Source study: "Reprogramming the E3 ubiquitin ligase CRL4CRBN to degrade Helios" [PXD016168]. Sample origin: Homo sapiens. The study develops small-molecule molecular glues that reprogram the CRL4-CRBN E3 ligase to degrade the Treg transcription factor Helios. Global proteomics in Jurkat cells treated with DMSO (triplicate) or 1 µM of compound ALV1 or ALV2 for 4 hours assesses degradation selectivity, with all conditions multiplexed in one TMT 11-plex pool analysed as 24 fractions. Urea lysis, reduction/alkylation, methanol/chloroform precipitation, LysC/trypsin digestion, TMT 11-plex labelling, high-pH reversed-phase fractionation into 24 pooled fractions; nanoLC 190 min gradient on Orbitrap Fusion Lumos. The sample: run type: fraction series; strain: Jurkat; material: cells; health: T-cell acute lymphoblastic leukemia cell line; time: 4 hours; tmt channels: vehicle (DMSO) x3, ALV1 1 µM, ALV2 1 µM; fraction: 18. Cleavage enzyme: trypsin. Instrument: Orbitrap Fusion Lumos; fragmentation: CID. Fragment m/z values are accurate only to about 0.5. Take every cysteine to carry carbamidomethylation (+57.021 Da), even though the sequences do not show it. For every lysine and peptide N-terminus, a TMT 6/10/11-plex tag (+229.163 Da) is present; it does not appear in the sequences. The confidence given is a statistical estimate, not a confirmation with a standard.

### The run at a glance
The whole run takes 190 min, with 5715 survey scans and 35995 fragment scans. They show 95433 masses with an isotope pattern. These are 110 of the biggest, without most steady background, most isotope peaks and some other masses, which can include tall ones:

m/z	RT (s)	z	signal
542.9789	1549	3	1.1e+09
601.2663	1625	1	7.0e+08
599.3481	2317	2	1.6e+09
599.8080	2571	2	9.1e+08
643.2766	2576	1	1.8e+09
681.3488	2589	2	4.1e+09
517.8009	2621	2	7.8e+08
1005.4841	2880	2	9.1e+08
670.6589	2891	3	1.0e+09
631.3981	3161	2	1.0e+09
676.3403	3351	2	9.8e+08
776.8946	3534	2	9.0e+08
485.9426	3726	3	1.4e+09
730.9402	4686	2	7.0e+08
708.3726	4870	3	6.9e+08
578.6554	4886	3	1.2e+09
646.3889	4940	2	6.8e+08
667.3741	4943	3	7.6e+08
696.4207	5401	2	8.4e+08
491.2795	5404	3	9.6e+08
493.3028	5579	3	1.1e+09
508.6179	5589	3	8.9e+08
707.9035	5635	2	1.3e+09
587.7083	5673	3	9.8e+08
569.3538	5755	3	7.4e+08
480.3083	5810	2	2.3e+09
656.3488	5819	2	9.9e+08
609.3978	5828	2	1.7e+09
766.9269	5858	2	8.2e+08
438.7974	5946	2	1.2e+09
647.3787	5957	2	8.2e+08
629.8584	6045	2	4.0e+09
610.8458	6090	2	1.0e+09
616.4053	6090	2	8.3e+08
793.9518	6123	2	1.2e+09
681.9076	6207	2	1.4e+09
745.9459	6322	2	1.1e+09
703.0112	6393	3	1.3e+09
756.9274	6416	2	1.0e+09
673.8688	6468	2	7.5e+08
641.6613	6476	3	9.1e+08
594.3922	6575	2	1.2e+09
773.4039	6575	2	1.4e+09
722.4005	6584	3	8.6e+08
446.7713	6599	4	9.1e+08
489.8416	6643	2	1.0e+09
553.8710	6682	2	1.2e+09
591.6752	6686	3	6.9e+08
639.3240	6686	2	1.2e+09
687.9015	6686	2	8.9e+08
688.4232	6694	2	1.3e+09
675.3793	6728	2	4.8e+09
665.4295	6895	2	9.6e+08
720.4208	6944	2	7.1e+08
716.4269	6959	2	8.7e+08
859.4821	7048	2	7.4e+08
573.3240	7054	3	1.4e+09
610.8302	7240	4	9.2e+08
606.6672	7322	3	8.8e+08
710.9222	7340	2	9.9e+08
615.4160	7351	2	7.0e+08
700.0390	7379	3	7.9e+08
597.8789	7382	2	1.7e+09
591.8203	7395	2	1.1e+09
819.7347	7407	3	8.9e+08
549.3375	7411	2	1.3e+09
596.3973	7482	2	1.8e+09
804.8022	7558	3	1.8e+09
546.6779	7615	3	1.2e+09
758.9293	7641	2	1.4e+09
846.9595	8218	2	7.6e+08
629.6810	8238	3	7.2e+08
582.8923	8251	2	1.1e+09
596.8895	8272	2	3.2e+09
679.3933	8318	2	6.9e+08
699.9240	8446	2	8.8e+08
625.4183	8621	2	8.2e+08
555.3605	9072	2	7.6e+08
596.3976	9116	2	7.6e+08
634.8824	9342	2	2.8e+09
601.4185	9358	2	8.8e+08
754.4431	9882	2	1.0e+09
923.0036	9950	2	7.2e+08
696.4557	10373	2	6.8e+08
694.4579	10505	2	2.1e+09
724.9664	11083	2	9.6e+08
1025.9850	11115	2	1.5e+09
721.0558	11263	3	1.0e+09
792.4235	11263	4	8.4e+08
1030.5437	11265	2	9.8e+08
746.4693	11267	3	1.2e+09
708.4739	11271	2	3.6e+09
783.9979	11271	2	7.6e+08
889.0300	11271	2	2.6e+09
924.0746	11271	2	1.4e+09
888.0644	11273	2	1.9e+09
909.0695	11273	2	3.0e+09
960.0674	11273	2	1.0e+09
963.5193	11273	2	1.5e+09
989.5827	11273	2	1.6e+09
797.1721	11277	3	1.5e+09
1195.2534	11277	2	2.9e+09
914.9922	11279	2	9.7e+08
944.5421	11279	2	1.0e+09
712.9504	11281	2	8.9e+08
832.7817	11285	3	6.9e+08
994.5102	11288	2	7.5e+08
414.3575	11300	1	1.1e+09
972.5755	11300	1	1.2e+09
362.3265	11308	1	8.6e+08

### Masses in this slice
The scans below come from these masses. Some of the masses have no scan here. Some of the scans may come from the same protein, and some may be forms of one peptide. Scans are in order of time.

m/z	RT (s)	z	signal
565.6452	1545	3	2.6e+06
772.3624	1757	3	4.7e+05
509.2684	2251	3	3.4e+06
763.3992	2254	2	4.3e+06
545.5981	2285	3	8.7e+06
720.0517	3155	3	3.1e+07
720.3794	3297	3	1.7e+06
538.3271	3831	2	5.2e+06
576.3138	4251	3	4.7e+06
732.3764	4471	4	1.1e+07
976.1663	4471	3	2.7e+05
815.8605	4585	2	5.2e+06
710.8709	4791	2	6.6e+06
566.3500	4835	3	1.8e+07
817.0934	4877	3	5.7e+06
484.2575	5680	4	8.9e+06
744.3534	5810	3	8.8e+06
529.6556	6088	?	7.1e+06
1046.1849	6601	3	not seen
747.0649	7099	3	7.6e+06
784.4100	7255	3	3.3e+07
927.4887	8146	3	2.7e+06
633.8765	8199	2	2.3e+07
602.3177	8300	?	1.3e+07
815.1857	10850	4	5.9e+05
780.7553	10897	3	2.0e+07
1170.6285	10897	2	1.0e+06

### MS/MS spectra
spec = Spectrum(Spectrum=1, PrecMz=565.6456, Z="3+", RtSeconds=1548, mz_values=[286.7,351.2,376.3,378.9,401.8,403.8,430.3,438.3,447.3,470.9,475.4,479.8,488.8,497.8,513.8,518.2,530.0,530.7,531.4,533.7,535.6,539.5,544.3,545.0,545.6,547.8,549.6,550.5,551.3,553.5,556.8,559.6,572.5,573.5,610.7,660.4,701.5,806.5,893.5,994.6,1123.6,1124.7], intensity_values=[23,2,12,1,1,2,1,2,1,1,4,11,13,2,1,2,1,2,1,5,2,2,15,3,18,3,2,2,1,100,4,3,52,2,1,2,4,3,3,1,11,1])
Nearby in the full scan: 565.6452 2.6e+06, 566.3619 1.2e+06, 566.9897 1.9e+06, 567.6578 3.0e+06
Fragment annotation:
376.3	y1
475.4	y2
572.5	y3
286.7	y3²⁺
701.5	y4
806.5	b6
893.5	b7
1123.6	b9
438.3	b7-H2O²⁺
488.8	b8-H2O²⁺
553.5	b9-H2O²⁺
573.5	y3 isotope
1124.7	b9 isotope
Interpretation: ETTSGTSTEPVK 99%
Source protein: Cyclin-dependent kinase 12 (CDK12, Q9NYV4)

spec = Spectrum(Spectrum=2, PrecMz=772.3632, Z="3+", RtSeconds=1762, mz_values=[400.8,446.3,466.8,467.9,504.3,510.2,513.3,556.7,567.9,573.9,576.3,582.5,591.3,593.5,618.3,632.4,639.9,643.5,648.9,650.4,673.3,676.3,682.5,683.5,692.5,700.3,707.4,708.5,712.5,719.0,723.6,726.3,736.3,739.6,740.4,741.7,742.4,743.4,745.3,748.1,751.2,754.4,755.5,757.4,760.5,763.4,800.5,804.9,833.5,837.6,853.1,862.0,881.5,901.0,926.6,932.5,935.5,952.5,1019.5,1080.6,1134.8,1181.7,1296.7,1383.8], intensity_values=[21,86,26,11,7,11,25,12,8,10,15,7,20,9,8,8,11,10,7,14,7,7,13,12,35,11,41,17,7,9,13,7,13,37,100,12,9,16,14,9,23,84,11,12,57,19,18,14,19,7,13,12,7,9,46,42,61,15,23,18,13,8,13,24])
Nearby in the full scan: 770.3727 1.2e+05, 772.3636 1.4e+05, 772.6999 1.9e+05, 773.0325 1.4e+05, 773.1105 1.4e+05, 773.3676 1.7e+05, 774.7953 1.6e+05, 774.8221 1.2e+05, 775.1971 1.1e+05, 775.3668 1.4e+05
Fragment annotation:
446.3	y4
650.4	y6
932.5	y9
466.8	y9²⁺
1019.5	y10
510.2	y10²⁺
567.9	y11²⁺
618.3	y12²⁺
682.5	y13²⁺
881.5	b7
952.5	b8
1080.6	b9
1181.7	b10
591.3	b10²⁺
1296.7	b11
648.9	b11²⁺
1383.8	b12
692.5	b12²⁺
833.5	b15²⁺
862.0	b16²⁺
935.5	b17²⁺
632.4	y6-H2O
673.3	y13-H2O²⁺
582.5	b10-H2O²⁺
639.9	b11-H2O²⁺
853.1	b16-H2O²⁺
926.6	b17-H2O²⁺
707.4	b5 or y7
804.9	y16²⁺ or b14²⁺
Interpretation: TAFGTSSAQTDSPQGGM[Oxidation]PSSR 99%
Source protein: Zinc finger protein 217 (ZNF217, O75362)

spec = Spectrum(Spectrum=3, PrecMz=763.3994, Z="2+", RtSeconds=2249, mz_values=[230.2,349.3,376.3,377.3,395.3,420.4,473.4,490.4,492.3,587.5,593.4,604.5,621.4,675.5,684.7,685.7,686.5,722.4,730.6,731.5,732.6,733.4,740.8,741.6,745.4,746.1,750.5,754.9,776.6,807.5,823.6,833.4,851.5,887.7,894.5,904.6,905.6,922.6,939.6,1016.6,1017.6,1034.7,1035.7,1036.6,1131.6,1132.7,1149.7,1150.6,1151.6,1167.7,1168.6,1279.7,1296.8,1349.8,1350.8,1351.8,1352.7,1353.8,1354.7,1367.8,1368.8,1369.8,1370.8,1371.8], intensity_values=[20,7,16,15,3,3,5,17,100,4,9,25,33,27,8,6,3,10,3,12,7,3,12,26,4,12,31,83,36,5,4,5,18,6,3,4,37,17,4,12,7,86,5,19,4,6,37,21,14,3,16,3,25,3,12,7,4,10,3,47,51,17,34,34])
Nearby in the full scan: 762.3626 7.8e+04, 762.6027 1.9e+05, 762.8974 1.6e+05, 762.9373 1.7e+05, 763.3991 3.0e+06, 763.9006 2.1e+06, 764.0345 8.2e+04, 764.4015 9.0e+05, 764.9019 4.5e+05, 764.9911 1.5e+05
Fragment annotation:
376.3	y1
490.4	y2
604.5	y3
675.5	y4
776.6	y5
905.6	y6
1034.7	y7
1149.7	y8
377.3	b1
492.3	b2
621.4	b3
750.5	b4
851.5	b5
922.6	b6
1036.6	b7
473.4	y2-NH3
587.5	y3-NH3
887.7	y6-H2O
1016.6	y7-H2O
1131.6	y8-H2O
833.4	b5-H2O
904.6	b6-H2O
349.3	a1
593.4	a3
722.4	a4
823.6	a5
894.5	a6
1035.7	y7 isotope
Interpretation: FDEETANNK 99%
Source protein: Tropomodulin-2 (TMOD2, Q9NZR1)

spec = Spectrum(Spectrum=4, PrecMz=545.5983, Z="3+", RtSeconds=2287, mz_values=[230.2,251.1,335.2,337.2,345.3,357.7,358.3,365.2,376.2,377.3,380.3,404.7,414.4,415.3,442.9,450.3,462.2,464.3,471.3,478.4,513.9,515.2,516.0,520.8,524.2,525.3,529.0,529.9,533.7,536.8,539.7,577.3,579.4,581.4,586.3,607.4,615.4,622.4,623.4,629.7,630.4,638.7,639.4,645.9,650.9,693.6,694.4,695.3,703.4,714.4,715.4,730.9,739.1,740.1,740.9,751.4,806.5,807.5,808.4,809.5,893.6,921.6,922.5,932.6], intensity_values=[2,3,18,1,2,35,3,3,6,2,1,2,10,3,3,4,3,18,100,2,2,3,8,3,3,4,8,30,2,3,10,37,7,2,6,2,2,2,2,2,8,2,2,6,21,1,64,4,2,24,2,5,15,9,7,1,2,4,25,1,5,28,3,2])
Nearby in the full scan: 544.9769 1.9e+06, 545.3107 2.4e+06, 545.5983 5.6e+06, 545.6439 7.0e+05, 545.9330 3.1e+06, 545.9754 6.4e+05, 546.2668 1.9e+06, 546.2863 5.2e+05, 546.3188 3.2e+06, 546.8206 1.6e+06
Fragment annotation:
335.2	y2
464.3	y3
577.3	y4
714.4	y5
357.7	y5²⁺
414.4	y6²⁺
442.9	y7²⁺
471.3	y8²⁺
529.0	y9²⁺
450.3	b2
579.4	b3
694.4	b4
808.4	b6
921.6	b7
529.9	b8²⁺
586.3	b9²⁺
650.9	b10²⁺
730.9	b11²⁺
539.7	precursor-H2O³⁺
695.3	b4 isotope
715.4	y5 isotope
809.5	b6 isotope
922.5	b7 isotope
Interpretation: GYEDGGIHLECR 99%
Source protein: Butyrophilin subfamily 3 member A2 (BTN3A2, P78410) (or a close relative)

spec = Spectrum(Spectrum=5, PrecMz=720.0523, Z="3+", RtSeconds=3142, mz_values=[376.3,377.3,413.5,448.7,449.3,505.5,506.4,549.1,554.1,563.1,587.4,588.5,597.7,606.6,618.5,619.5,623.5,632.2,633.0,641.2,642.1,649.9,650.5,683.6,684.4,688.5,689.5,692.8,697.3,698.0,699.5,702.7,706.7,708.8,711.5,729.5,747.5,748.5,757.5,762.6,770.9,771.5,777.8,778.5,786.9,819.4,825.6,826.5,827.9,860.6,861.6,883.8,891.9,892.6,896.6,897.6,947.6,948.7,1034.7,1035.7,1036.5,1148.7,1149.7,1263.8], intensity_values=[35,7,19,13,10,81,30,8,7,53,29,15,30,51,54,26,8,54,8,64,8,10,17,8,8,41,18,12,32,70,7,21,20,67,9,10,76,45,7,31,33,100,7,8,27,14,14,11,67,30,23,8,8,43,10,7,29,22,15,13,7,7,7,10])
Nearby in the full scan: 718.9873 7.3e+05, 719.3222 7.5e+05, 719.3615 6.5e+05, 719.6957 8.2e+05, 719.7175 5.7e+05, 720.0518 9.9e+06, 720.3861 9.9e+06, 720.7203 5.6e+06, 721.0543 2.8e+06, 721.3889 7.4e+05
Fragment annotation:
376.3	y1
505.5	y2
618.5	y3
747.5	y4
860.6	y5
947.6	y6
1034.7	y7
1148.7	y8
632.2	y9²⁺
786.9	y12²⁺
587.4	b3
688.5	b4
825.6	b5
413.5	b5²⁺
896.6	b6
563.1	b8²⁺
606.6	b9²⁺
649.9	b10²⁺
706.7	b11²⁺
770.9	b12²⁺
827.9	b13²⁺
729.5	y4-H2O
554.1	b8-H2O²⁺
377.3	y1 isotope
506.4	y2 isotope
619.5	y3 isotope
689.5	b4 isotope
748.5	y4 isotope
897.6	b6 isotope
948.7	y6 isotope
Interpretation: EVETHANNSSIELEK 99%
Source protein: Serine/threonine-protein kinase TAO3 (TAOK3, Q9H2K8)

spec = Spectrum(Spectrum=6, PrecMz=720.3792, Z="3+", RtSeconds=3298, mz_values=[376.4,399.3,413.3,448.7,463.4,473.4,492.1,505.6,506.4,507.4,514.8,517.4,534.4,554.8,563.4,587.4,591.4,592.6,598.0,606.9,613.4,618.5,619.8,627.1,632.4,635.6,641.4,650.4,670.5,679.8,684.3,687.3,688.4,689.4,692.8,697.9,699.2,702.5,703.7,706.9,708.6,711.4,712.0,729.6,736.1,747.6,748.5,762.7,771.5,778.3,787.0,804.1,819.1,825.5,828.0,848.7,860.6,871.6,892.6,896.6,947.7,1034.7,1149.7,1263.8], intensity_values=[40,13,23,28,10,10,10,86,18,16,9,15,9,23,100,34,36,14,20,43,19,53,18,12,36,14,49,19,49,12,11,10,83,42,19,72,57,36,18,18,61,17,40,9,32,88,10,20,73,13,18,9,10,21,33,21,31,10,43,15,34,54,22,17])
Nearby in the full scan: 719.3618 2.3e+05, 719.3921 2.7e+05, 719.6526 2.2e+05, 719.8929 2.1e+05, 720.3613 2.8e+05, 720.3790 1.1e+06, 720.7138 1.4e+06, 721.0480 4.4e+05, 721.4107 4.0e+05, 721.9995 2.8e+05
Against scan 5, the neutral mass is about 0.98 Da heavier. Shared peaks include that scan's y1, y3, y4, y5, y6, y7, y9²⁺ and y12²⁺.
Fragment annotation:
376.4	y1
618.5	y3
747.6	y4
860.6	y5
947.7	y6
1034.7	y7
1263.8	y9
632.4	y9²⁺
787.0	y12²⁺
587.4	b3
688.4	b4
825.5	b5
413.3	b5²⁺
896.6	b6
448.7	b6²⁺
563.4	b8²⁺
606.9	b9²⁺
650.4	b10²⁺
706.9	b11²⁺
771.5	b12²⁺
828.0	b13²⁺
892.6	b14²⁺
598.0	b9-H2O²⁺
641.4	b10-H2O²⁺
762.7	b12-H2O²⁺
819.1	b13-H2O²⁺
689.4	b4 isotope
748.5	y4 isotope
Interpretation: EVETHAN[Deamidated]NSSIELEK 55% / EVETHANN[Deamidated]SSIELEK 40%
Source protein: Serine/threonine-protein kinase TAO3 (TAOK3, Q9H2K8)

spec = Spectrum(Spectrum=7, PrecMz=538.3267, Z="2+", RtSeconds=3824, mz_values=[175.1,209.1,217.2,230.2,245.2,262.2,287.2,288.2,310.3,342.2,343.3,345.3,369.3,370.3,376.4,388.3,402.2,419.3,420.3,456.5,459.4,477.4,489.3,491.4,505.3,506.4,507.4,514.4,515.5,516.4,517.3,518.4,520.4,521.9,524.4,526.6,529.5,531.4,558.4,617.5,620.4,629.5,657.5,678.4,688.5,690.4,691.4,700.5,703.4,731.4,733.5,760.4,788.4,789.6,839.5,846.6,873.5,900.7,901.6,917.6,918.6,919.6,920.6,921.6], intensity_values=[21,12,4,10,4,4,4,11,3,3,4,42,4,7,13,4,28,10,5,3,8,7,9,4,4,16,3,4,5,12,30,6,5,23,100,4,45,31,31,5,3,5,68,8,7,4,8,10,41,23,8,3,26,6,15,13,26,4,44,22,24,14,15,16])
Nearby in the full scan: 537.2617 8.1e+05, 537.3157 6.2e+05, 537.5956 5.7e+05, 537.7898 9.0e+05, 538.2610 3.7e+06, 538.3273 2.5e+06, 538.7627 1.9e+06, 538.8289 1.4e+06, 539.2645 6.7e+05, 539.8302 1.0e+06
Fragment annotation:
175.1	y1
419.3	y3
617.5	y5
688.5	y6
287.2	b1
388.3	b2
459.4	b3
558.4	b4
657.5	b5
901.6	b7
402.2	y3-NH3
370.3	b2-H2O
629.5	a5
529.5	precursor-H2O²⁺
Interpretation: GTAVVPFR 99%
Source protein: Zinc finger protein 217 (ZNF217, O75362)

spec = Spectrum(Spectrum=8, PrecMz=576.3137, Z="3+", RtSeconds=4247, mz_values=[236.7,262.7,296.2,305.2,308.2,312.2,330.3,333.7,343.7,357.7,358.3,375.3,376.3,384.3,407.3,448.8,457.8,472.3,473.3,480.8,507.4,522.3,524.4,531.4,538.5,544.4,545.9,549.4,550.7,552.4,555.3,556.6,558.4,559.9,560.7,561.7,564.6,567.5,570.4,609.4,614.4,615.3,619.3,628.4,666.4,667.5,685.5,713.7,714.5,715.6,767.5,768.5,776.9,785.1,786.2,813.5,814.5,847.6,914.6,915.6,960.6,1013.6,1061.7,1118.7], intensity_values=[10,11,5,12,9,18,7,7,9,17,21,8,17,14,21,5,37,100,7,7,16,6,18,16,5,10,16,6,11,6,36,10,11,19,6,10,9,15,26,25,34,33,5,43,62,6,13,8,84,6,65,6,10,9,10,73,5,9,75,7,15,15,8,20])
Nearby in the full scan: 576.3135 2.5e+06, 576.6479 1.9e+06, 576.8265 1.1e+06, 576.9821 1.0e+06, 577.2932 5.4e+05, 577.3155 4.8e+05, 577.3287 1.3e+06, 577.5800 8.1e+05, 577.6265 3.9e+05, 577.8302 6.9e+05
Fragment annotation:
375.3	y3
472.3	y4
236.7	y4²⁺
609.4	y5
305.2	y5²⁺
666.4	y6
333.7	y6²⁺
767.5	y7
384.3	y7²⁺
914.6	y8
457.8	y8²⁺
1013.6	y9
507.4	y9²⁺
685.5	y12²⁺
358.3	b1
714.5	b4
813.5	b5
960.6	b6
480.8	b6²⁺
1061.7	b7
531.4	b7²⁺
1118.7	b8
559.9	b8²⁺
628.4	b9²⁺
776.9	b12²⁺
448.8	y8-H2O²⁺
522.3	b7-H2O²⁺
619.3	b9-H2O²⁺
330.3	a1
570.4	precursor-H2O³⁺
473.3	y4 isotope
667.5	y6 isotope
715.6	b4 isotope
768.5	y7 isotope
814.5	b5 isotope
915.6	y8 isotope
Interpretation: QPCVVFTGHPSLR 99%
Source protein: Integrator complex subunit 9 (INTS9, Q9NV88)

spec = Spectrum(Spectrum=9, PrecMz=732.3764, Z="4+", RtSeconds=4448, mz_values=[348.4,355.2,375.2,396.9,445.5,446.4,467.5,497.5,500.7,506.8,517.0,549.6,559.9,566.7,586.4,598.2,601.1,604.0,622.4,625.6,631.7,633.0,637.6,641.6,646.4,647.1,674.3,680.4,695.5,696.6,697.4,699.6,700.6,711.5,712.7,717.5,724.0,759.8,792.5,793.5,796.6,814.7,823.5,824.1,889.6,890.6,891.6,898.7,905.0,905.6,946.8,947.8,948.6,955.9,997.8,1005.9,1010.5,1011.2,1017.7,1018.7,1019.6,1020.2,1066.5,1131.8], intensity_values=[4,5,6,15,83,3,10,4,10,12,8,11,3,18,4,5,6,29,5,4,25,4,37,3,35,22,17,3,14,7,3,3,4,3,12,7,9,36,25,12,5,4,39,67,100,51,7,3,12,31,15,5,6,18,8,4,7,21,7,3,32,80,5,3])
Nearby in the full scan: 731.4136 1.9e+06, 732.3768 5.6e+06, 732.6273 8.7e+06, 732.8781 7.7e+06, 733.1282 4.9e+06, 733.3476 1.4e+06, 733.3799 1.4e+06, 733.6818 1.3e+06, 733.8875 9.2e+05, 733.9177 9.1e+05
Fragment annotation:
695.5	y6
348.4	y6²⁺
792.5	y7
396.9	y7²⁺
889.6	y8
445.5	y8²⁺
1017.7	y9
559.9	y10²⁺
641.6	y11²⁺
898.7	y15²⁺
997.8	y17²⁺
586.4	b3
796.6	b5
467.5	b6²⁺
517.0	b7²⁺
1131.8	b8
566.7	b8²⁺
646.4	b9²⁺
759.8	b11²⁺
823.5	b12²⁺
905.0	b13²⁺
955.9	b14²⁺
1019.6	b15²⁺
946.8	b14-H2O²⁺
696.6	y6 isotope
793.5	y7 isotope
890.6	y8 isotope
1018.7	y9 isotope
Interpretation: EVQPLHVVCPEQYTQPPPAQSHR 99%
Source protein: Integrator complex subunit 9 (INTS9, Q9NV88)

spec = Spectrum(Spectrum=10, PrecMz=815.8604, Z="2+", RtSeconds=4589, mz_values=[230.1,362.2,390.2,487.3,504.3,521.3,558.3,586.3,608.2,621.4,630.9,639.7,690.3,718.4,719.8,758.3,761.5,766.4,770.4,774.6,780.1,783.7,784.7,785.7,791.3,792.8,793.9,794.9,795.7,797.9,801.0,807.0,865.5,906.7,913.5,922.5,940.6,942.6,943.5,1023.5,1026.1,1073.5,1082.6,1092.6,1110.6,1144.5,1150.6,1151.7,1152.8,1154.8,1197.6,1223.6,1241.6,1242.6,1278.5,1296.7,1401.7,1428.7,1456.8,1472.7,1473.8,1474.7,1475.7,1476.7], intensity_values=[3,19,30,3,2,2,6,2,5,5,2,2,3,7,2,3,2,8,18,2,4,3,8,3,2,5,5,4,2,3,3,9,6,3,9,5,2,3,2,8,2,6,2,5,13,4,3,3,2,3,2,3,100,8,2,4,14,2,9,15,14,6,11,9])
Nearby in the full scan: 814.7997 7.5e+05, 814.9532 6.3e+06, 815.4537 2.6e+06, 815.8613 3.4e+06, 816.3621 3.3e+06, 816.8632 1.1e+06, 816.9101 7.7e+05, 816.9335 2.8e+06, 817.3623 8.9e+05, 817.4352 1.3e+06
Fragment annotation:
521.3	y3
608.2	y4
766.4	y6
913.5	y7
1073.5	y8
1144.5	y9
1241.6	y10
621.4	y10²⁺
390.2	b1
487.3	b2
558.3	b3
718.4	b4
865.5	b5
922.5	b6
1023.5	b7
1110.6	b8
1296.7	b9
1456.8	b10
504.3	y3-NH3
1223.6	y10-H2O
1092.6	b8-H2O
362.2	a1
690.3	a4
807.0	precursor-H2O²⁺
1242.6	y10 isotope
Interpretation: CPACFGTSWCR 99%
Source protein: Divergent protein kinase domain 2A (DIPK2A, Q8NDZ4)

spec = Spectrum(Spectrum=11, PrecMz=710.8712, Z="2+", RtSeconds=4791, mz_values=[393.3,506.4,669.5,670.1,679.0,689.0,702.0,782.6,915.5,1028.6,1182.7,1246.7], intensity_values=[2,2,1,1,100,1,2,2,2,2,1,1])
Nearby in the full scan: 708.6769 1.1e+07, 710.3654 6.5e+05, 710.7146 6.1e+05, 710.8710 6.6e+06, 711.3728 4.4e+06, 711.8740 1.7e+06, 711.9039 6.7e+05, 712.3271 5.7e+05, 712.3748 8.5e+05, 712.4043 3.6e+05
Fragment annotation:
393.3	b1
506.4	b2
669.5	b3
782.6	b4
1246.7	b8
702.0	precursor-H2O²⁺
Interpretation: YLYLSTM[Oxidation]ER 90%
Source protein: Cleavage and polyadenylation specificity factor subunit 1 (CPSF1, Q10570)

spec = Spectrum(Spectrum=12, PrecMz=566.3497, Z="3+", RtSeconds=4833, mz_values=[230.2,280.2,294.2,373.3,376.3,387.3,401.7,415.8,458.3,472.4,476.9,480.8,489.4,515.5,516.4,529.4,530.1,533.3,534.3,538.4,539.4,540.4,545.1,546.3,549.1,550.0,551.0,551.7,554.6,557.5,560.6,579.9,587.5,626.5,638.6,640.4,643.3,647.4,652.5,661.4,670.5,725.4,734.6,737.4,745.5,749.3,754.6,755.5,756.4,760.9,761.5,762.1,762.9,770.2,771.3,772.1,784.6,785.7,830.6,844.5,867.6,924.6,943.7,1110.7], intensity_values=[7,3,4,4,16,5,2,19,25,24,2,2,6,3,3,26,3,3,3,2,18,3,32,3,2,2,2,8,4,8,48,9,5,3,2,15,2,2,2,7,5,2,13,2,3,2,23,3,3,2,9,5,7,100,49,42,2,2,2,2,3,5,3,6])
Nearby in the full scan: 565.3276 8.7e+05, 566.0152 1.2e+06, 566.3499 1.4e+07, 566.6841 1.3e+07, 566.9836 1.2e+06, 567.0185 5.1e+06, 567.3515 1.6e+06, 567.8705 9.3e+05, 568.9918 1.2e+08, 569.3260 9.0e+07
Fragment annotation:
376.3	y1
539.4	y2
640.4	y3
754.6	y4
867.6	y5
924.6	y6
1110.7	y7
587.5	b1
294.2	b1²⁺
387.3	b2²⁺
830.6	b3
415.8	b3²⁺
943.7	b4
472.4	b4²⁺
529.4	b5²⁺
579.9	b6²⁺
661.4	b7²⁺
737.4	y4-NH3
745.5	a2
560.6	precursor-H2O³⁺
540.4	y2 isotope
Interpretation: KWGINTYK 99%
Source protein: Arfaptin-2 (ARFIP2, P53365)

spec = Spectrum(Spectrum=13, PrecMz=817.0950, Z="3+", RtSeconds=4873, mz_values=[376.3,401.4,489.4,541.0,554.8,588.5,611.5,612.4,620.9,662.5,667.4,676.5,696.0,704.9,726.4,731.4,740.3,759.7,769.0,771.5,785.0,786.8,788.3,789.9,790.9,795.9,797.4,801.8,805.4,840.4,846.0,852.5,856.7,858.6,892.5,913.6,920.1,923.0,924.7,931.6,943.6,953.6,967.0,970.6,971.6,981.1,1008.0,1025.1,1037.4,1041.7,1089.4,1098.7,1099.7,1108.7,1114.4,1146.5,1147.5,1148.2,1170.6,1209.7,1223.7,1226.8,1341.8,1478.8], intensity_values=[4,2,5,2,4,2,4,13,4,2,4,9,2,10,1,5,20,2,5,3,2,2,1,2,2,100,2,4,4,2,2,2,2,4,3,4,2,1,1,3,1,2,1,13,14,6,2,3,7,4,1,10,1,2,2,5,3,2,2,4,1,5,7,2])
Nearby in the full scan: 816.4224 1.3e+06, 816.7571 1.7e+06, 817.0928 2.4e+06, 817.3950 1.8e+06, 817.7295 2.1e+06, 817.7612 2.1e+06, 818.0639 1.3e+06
Fragment annotation:
376.3	y1
489.4	y2
759.7	y5
913.6	y7
970.6	y8
1041.7	y9
1098.7	y10
1226.8	y11
1341.8	y12
1025.1	y18²⁺
401.4	b2
611.5	b4
771.5	b5
858.6	b6
971.6	b7
1223.7	b9
612.4	b9²⁺
676.5	b10²⁺
704.9	b11²⁺
769.0	b13²⁺
797.4	b14²⁺
931.6	b17²⁺
981.1	b18²⁺
1209.7	y11-NH3
667.4	b10-H2O²⁺
740.3	y13²⁺ or b12²⁺
1099.7	y10 isotope
Interpretation: GNPICSLHDQGAGGN[Ammonia-loss]GNVLK 65% / GNPICSLHDQGAGGNGN[Ammonia-loss]VLK 10%
Source protein: Phosphoribosylformylglycinamidine synthase (PFAS, O15067), if the peptide is right

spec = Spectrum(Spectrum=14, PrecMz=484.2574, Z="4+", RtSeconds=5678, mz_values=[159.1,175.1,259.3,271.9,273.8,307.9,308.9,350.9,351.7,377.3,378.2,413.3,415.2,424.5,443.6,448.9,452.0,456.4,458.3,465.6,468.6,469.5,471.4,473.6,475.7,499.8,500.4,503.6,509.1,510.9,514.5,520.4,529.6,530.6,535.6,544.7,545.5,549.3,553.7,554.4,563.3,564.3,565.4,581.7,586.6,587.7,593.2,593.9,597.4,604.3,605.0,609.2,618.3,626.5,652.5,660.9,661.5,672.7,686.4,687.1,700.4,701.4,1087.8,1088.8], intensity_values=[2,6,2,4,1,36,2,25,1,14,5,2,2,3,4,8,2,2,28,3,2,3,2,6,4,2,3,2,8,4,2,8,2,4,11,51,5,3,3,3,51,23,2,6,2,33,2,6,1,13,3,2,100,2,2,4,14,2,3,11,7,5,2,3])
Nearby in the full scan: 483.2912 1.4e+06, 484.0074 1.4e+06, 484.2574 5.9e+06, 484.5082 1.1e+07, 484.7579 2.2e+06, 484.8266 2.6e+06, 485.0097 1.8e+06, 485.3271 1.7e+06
Fragment annotation:
175.1	y1
377.3	y3
563.3	y4
700.4	y5
350.9	y5²⁺
424.5	y6²⁺
553.7	y9²⁺
604.3	y10²⁺
660.9	y11²⁺
307.9	b3²⁺
465.6	b6²⁺
1087.8	b8
544.7	b8²⁺
618.3	b9²⁺
686.4	b10²⁺
458.3	b10³⁺
520.4	b11³⁺
587.7	b13³⁺
535.6	b8-H2O²⁺
378.2	y3 isotope
564.3	y4 isotope
Interpretation: RLDLTTSAFHWSDR 99%
Source protein: Protein FAM98C (FAM98C, Q17RN3)

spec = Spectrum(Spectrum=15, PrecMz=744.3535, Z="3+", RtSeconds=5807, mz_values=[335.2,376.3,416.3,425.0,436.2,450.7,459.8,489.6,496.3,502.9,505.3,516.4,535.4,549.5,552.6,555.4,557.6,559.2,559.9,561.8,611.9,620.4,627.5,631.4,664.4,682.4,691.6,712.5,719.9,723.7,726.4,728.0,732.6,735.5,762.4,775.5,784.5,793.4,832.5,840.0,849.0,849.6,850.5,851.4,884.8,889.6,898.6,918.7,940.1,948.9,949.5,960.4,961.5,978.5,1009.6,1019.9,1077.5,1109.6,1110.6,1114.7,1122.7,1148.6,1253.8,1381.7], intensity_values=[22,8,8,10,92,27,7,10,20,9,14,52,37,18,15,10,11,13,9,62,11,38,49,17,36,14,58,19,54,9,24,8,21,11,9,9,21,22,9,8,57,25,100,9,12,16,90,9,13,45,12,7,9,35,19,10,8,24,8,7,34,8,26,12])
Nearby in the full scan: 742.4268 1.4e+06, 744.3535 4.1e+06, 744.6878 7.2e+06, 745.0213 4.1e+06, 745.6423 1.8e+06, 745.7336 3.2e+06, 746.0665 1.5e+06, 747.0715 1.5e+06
Fragment annotation:
335.2	y2
436.2	y3
535.4	y4
664.4	y5
793.4	y6
850.5	y7
978.5	y8
1109.6	y9
555.4	y9²⁺
611.9	y10²⁺
549.5	b3
620.4	b4
849.6	b7
1009.6	b8
1122.7	b9
561.8	b9²⁺
1253.8	b10
627.5	b10²⁺
1381.7	b11
719.9	b12²⁺
784.5	b13²⁺
849.0	b14²⁺
898.6	b15²⁺
948.9	b16²⁺
832.5	y7-H2O
960.4	y8-H2O
961.5	y8-NH3
840.0	b14-H2O²⁺
889.6	b15-H2O²⁺
940.1	b16-H2O²⁺
691.6	b11²⁺ or b5
775.5	y6-H2O or b13-H2O²⁺
851.4	y7 isotope
1110.6	y9 isotope
Interpretation: GYVAAGTCLMQGEEVTCR 99%
Source protein: Cleavage and polyadenylation specificity factor subunit 1 (CPSF1, Q10570)

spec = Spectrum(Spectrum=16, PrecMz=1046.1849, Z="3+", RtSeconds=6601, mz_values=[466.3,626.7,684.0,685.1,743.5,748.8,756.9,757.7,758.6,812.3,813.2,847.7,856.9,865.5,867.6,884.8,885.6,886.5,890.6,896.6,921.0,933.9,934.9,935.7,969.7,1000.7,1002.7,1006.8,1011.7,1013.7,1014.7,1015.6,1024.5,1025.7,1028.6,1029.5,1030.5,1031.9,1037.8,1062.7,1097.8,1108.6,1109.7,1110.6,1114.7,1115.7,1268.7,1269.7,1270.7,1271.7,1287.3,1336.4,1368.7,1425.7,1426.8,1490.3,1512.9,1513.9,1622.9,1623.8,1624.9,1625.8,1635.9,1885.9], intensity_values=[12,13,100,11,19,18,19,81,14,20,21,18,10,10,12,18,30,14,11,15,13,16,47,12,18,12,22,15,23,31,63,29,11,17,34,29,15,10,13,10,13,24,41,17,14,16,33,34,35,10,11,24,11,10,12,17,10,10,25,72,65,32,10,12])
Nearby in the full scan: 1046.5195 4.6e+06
Fragment annotation:
1011.7	y11
1108.6	y12
1268.7	y13
1622.9	y17
812.3	y17²⁺
885.6	y18²⁺
890.6	y26³⁺
466.3	b2
1013.7	b7
1114.7	b8
626.7	b9²⁺
1512.9	b11
756.9	b11²⁺
1062.7	b17²⁺
1513.9	b11 isotope
Interpretation: HVVFTAETHNFPTGVCPFSGATTGTGGR as its M+2 isotope 85%
Source protein: Phosphoribosylformylglycinamidine synthase (PFAS, O15067)

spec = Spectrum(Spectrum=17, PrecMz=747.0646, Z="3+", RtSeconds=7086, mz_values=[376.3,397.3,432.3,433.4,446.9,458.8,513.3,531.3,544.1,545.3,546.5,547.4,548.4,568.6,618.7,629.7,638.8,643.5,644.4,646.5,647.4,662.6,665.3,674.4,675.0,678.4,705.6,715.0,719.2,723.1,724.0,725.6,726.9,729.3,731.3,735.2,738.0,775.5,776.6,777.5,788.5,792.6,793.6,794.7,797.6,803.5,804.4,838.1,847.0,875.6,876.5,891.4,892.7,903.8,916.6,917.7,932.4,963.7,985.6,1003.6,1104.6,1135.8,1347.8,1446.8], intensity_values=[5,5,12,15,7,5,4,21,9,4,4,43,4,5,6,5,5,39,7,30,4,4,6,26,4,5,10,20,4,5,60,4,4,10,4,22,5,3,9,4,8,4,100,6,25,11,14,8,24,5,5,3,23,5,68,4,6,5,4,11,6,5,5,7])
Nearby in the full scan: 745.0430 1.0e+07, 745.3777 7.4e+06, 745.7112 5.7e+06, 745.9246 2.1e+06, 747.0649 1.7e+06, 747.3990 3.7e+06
Fragment annotation: nothing assigned
Interpretation: no reliable match

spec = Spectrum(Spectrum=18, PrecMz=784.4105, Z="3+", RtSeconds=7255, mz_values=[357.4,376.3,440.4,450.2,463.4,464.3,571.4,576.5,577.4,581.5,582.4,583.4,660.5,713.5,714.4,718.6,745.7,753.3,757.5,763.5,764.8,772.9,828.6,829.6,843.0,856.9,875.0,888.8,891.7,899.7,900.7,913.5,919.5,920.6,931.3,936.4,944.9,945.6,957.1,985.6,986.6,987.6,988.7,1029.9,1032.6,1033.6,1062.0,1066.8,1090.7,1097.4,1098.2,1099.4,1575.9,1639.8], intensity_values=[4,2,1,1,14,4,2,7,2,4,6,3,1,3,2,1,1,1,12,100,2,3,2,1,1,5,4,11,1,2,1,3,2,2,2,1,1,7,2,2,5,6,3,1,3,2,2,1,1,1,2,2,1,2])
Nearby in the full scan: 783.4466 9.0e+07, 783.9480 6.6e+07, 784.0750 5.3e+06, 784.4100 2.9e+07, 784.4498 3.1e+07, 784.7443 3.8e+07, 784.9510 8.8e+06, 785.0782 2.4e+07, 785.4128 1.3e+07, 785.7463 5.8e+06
Fragment annotation:
463.4	y2
576.5	y3
713.5	y4
357.4	y4²⁺
899.7	y6
919.5	b7
1032.6	b8
888.8	b15²⁺
464.3	y2 isotope
577.4	y3 isotope
900.7	y6 isotope
1033.6	b8 isotope
Interpretation: PIMFSGGIGSM[Oxidation]EADHISK 99%
Source protein: Phosphoribosylformylglycinamidine synthase (PFAS, O15067)

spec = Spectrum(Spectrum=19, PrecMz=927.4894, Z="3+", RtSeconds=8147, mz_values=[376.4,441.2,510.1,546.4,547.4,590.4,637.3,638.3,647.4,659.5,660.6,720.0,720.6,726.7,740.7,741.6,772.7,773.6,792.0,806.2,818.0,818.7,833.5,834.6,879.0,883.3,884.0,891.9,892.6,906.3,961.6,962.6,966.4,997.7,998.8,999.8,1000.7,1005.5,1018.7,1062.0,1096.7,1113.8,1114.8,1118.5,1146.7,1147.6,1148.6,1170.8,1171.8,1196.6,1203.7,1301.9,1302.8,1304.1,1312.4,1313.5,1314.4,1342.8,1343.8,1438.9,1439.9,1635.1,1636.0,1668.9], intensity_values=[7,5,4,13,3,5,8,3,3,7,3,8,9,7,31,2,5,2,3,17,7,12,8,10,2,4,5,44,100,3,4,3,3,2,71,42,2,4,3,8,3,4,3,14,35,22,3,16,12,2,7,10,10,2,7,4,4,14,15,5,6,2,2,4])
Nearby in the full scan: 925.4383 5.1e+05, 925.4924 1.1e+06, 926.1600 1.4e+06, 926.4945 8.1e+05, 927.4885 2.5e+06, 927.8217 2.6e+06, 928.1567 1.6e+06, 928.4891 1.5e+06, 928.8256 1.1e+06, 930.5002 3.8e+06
Fragment annotation:
376.4	y1
546.4	y3
659.5	y4
772.7	y5
998.8	y7
1113.8	y8
1170.8	y9
1301.9	y10
1438.9	y11
720.0	y11²⁺
1635.1	y13
818.0	y13²⁺
590.4	b3
647.4	b4
833.5	b6
961.6	b7
1018.7	b8
1342.8	b11
740.7	b12²⁺
806.2	b13²⁺
834.6	b14²⁺
891.9	b15²⁺
1062.0	b18²⁺
1146.7	b20²⁺ or b9
547.4	y3 isotope
660.6	y4 isotope
773.6	y5 isotope
999.8	y7 isotope
1114.8	y8 isotope
1171.8	y9 isotope
1302.8	y10 isotope
1343.8	b11 isotope
1636.0	y13 isotope
Interpretation: CSLGGEQGQPVHMGDPELLGIK 99%
Source protein: D-glutamate cyclase, mitochondrial (DGLUCY, Q7Z3D6)

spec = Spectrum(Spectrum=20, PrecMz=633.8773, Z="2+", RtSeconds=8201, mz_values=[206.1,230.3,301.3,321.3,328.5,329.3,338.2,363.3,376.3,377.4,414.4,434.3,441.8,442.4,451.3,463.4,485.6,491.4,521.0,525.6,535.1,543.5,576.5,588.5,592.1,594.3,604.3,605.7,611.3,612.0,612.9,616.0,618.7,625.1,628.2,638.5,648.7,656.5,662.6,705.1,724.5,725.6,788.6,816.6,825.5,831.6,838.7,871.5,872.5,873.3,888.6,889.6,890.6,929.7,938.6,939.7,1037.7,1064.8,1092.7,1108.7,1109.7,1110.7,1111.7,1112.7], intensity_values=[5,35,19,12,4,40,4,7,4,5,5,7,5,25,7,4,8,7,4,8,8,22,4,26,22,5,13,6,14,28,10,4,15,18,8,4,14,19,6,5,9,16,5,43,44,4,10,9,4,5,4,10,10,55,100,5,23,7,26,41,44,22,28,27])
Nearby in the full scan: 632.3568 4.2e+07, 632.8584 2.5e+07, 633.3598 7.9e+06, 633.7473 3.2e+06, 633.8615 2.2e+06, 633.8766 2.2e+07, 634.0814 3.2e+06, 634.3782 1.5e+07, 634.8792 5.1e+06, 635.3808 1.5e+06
Fragment annotation:
338.2	y2
451.3	y3
611.3	y4
724.5	y5
825.5	y6
938.6	y7
329.3	b1
442.4	b2
543.5	b3
656.5	b4
816.6	b5
929.7	b6
1092.7	b7
321.3	y2-NH3
434.3	y3-NH3
594.3	y4-NH3
525.6	b3-H2O
638.5	b4-H2O
301.3	a1
414.4	a2
788.6	a5
1064.8	a7
625.1	precursor-H2O²⁺
939.7	y7 isotope
Interpretation: VITLCLYR 99%
Source protein: Cleavage and polyadenylation specificity factor subunit 1 (CPSF1, Q10570)

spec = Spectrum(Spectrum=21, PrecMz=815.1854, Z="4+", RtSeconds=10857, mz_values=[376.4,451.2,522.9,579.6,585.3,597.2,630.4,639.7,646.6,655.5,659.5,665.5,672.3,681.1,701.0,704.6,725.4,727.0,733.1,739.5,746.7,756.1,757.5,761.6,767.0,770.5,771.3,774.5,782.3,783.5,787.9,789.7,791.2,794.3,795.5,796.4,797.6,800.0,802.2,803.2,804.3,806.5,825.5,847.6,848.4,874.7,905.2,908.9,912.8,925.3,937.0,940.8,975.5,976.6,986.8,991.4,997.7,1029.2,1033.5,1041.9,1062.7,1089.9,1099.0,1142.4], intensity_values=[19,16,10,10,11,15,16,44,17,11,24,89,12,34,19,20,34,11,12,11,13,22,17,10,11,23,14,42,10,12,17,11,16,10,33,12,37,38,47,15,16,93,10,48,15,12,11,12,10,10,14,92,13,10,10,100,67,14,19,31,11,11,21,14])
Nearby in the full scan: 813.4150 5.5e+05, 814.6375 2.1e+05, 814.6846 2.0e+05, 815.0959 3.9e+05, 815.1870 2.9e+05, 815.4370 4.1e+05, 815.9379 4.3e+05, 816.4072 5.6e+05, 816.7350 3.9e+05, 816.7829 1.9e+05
Fragment annotation:
376.4	y1
646.6	y8²⁺
847.6	y12²⁺
940.8	y14²⁺
991.4	y15²⁺
1041.9	y16²⁺
1142.4	y18²⁺
795.5	y19³⁺
704.6	b4
874.7	b6
975.5	b7
1062.7	b8
1033.5	b18²⁺
585.3	b3-H2O
Interpretation: LIFTIGTSNTTGESDTVVWNEIHHK 95%
Source protein: E3 ubiquitin-protein ligase DTX1 (DTX1, Q86Y01)

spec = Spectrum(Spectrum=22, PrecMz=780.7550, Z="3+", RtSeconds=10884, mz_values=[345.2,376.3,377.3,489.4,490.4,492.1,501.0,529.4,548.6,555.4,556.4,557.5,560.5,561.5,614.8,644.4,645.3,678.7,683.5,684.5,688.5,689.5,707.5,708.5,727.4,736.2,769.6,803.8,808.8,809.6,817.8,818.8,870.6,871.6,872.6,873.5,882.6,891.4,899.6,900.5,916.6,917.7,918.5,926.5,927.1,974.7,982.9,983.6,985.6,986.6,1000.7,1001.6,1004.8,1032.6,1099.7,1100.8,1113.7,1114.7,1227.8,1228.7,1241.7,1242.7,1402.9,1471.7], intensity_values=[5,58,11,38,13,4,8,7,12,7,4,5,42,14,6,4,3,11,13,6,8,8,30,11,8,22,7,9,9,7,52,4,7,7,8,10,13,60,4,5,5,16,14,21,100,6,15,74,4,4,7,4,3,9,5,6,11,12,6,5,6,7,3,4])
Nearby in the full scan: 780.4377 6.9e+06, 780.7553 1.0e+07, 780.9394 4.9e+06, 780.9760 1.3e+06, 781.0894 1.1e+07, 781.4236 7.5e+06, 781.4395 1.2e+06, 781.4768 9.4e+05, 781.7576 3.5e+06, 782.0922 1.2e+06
Fragment annotation:
376.3	y1
489.4	y2
560.5	y3
707.5	y4
870.6	y5
985.6	y6
1099.7	y7
1227.8	y8
345.2	b1
555.4	b3
683.5	b4
899.6	b6
1000.7	b7
1113.7	b8
557.5	b8²⁺
1241.7	b9
678.7	b10²⁺
736.2	b11²⁺
817.8	b12²⁺
891.4	b13²⁺
926.5	b14²⁺
982.9	b15²⁺
689.5	y4-H2O
548.6	b8-H2O²⁺
917.7	b14-H2O²⁺
377.3	y1 isotope
490.4	y2 isotope
561.5	y3 isotope
684.5	b4 isotope
708.5	y4 isotope
1001.6	b7 isotope
1228.7	y8 isotope
Interpretation: DPLQTDTLQNDYFAIK 99%
Source protein: Protein C-ets-1 (ETS1, P14921)

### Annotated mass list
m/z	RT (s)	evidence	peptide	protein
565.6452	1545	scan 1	ETTSGTSTEPVK	CDK12
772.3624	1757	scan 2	TAFGTSSAQTDSPQGGM[Oxidation]PSSR	ZNF217
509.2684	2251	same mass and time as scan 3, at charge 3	FDEETANNK	TMOD2
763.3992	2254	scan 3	FDEETANNK	TMOD2
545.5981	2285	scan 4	GYEDGGIHLECR	BTN3A2 (or a close relative)
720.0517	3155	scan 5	EVETHANNSSIELEK	TAOK3
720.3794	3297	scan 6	EVETHAN[Deamidated]NSSIELEK (site uncertain)	TAOK3
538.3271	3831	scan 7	GTAVVPFR	ZNF217
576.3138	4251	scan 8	QPCVVFTGHPSLR	INTS9
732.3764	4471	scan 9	EVQPLHVVCPEQYTQPPPAQSHR	INTS9
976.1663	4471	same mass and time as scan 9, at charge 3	EVQPLHVVCPEQYTQPPPAQSHR	INTS9
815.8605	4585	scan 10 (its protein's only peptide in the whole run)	CPACFGTSWCR	DIPK2A (rests on one peptide)
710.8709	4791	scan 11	YLYLSTM[Oxidation]ER	CPSF1
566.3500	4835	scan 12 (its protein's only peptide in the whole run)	KWGINTYK	ARFIP2 (rests on one peptide)
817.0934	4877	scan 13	GNPICSLHDQGAGGN[Ammonia-loss]GNVLK (uncertain)	PFAS, if the peptide is right
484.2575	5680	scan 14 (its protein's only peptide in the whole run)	RLDLTTSAFHWSDR	FAM98C (rests on one peptide)
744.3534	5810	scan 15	GYVAAGTCLMQGEEVTCR	CPSF1
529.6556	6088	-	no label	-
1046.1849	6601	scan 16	HVVFTAETHNFPTGVCPFSGATTGTGGR as its M+2 isotope	PFAS
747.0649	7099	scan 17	no label	-
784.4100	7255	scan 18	PIMFSGGIGSM[Oxidation]EADHISK	PFAS
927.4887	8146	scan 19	CSLGGEQGQPVHMGDPELLGIK	DGLUCY
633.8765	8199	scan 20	VITLCLYR	CPSF1
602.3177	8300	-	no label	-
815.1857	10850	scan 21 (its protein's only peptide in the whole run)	LIFTIGTSNTTGESDTVVWNEIHHK	DTX1 (rests on one peptide)
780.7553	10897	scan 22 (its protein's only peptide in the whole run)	DPLQTDTLQNDYFAIK	ETS1 (rests on one peptide)
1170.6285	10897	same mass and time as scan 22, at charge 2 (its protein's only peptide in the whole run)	DPLQTDTLQNDYFAIK	ETS1 (rests on one peptide)

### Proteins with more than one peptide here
- Scans 2 and 7: 2 peptides of Zinc finger protein 217 (ZNF217, O75362). These scans cover residues 42-49 and 242-262 of its 1048 residues.
- Scans 8 and 9: 2 peptides of Integrator complex subunit 9 (INTS9, Q9NV88). These scans cover residues 389-401 and 463-485 of its 658 residues.
- Scans 11, 15 and 20: 3 peptides of Cleavage and polyadenylation specificity factor subunit 1 (CPSF1, Q10570). These scans cover residues 695-702, 1119-1136 and 1407-1415 of its 1443 residues.
- Scans 16 and 18: 2 peptides of Phosphoribosylformylglycinamidine synthase (PFAS, O15067). These scans cover residues 303-330 and 423-440 of its 1338 residues. Scan 13 may belong here too.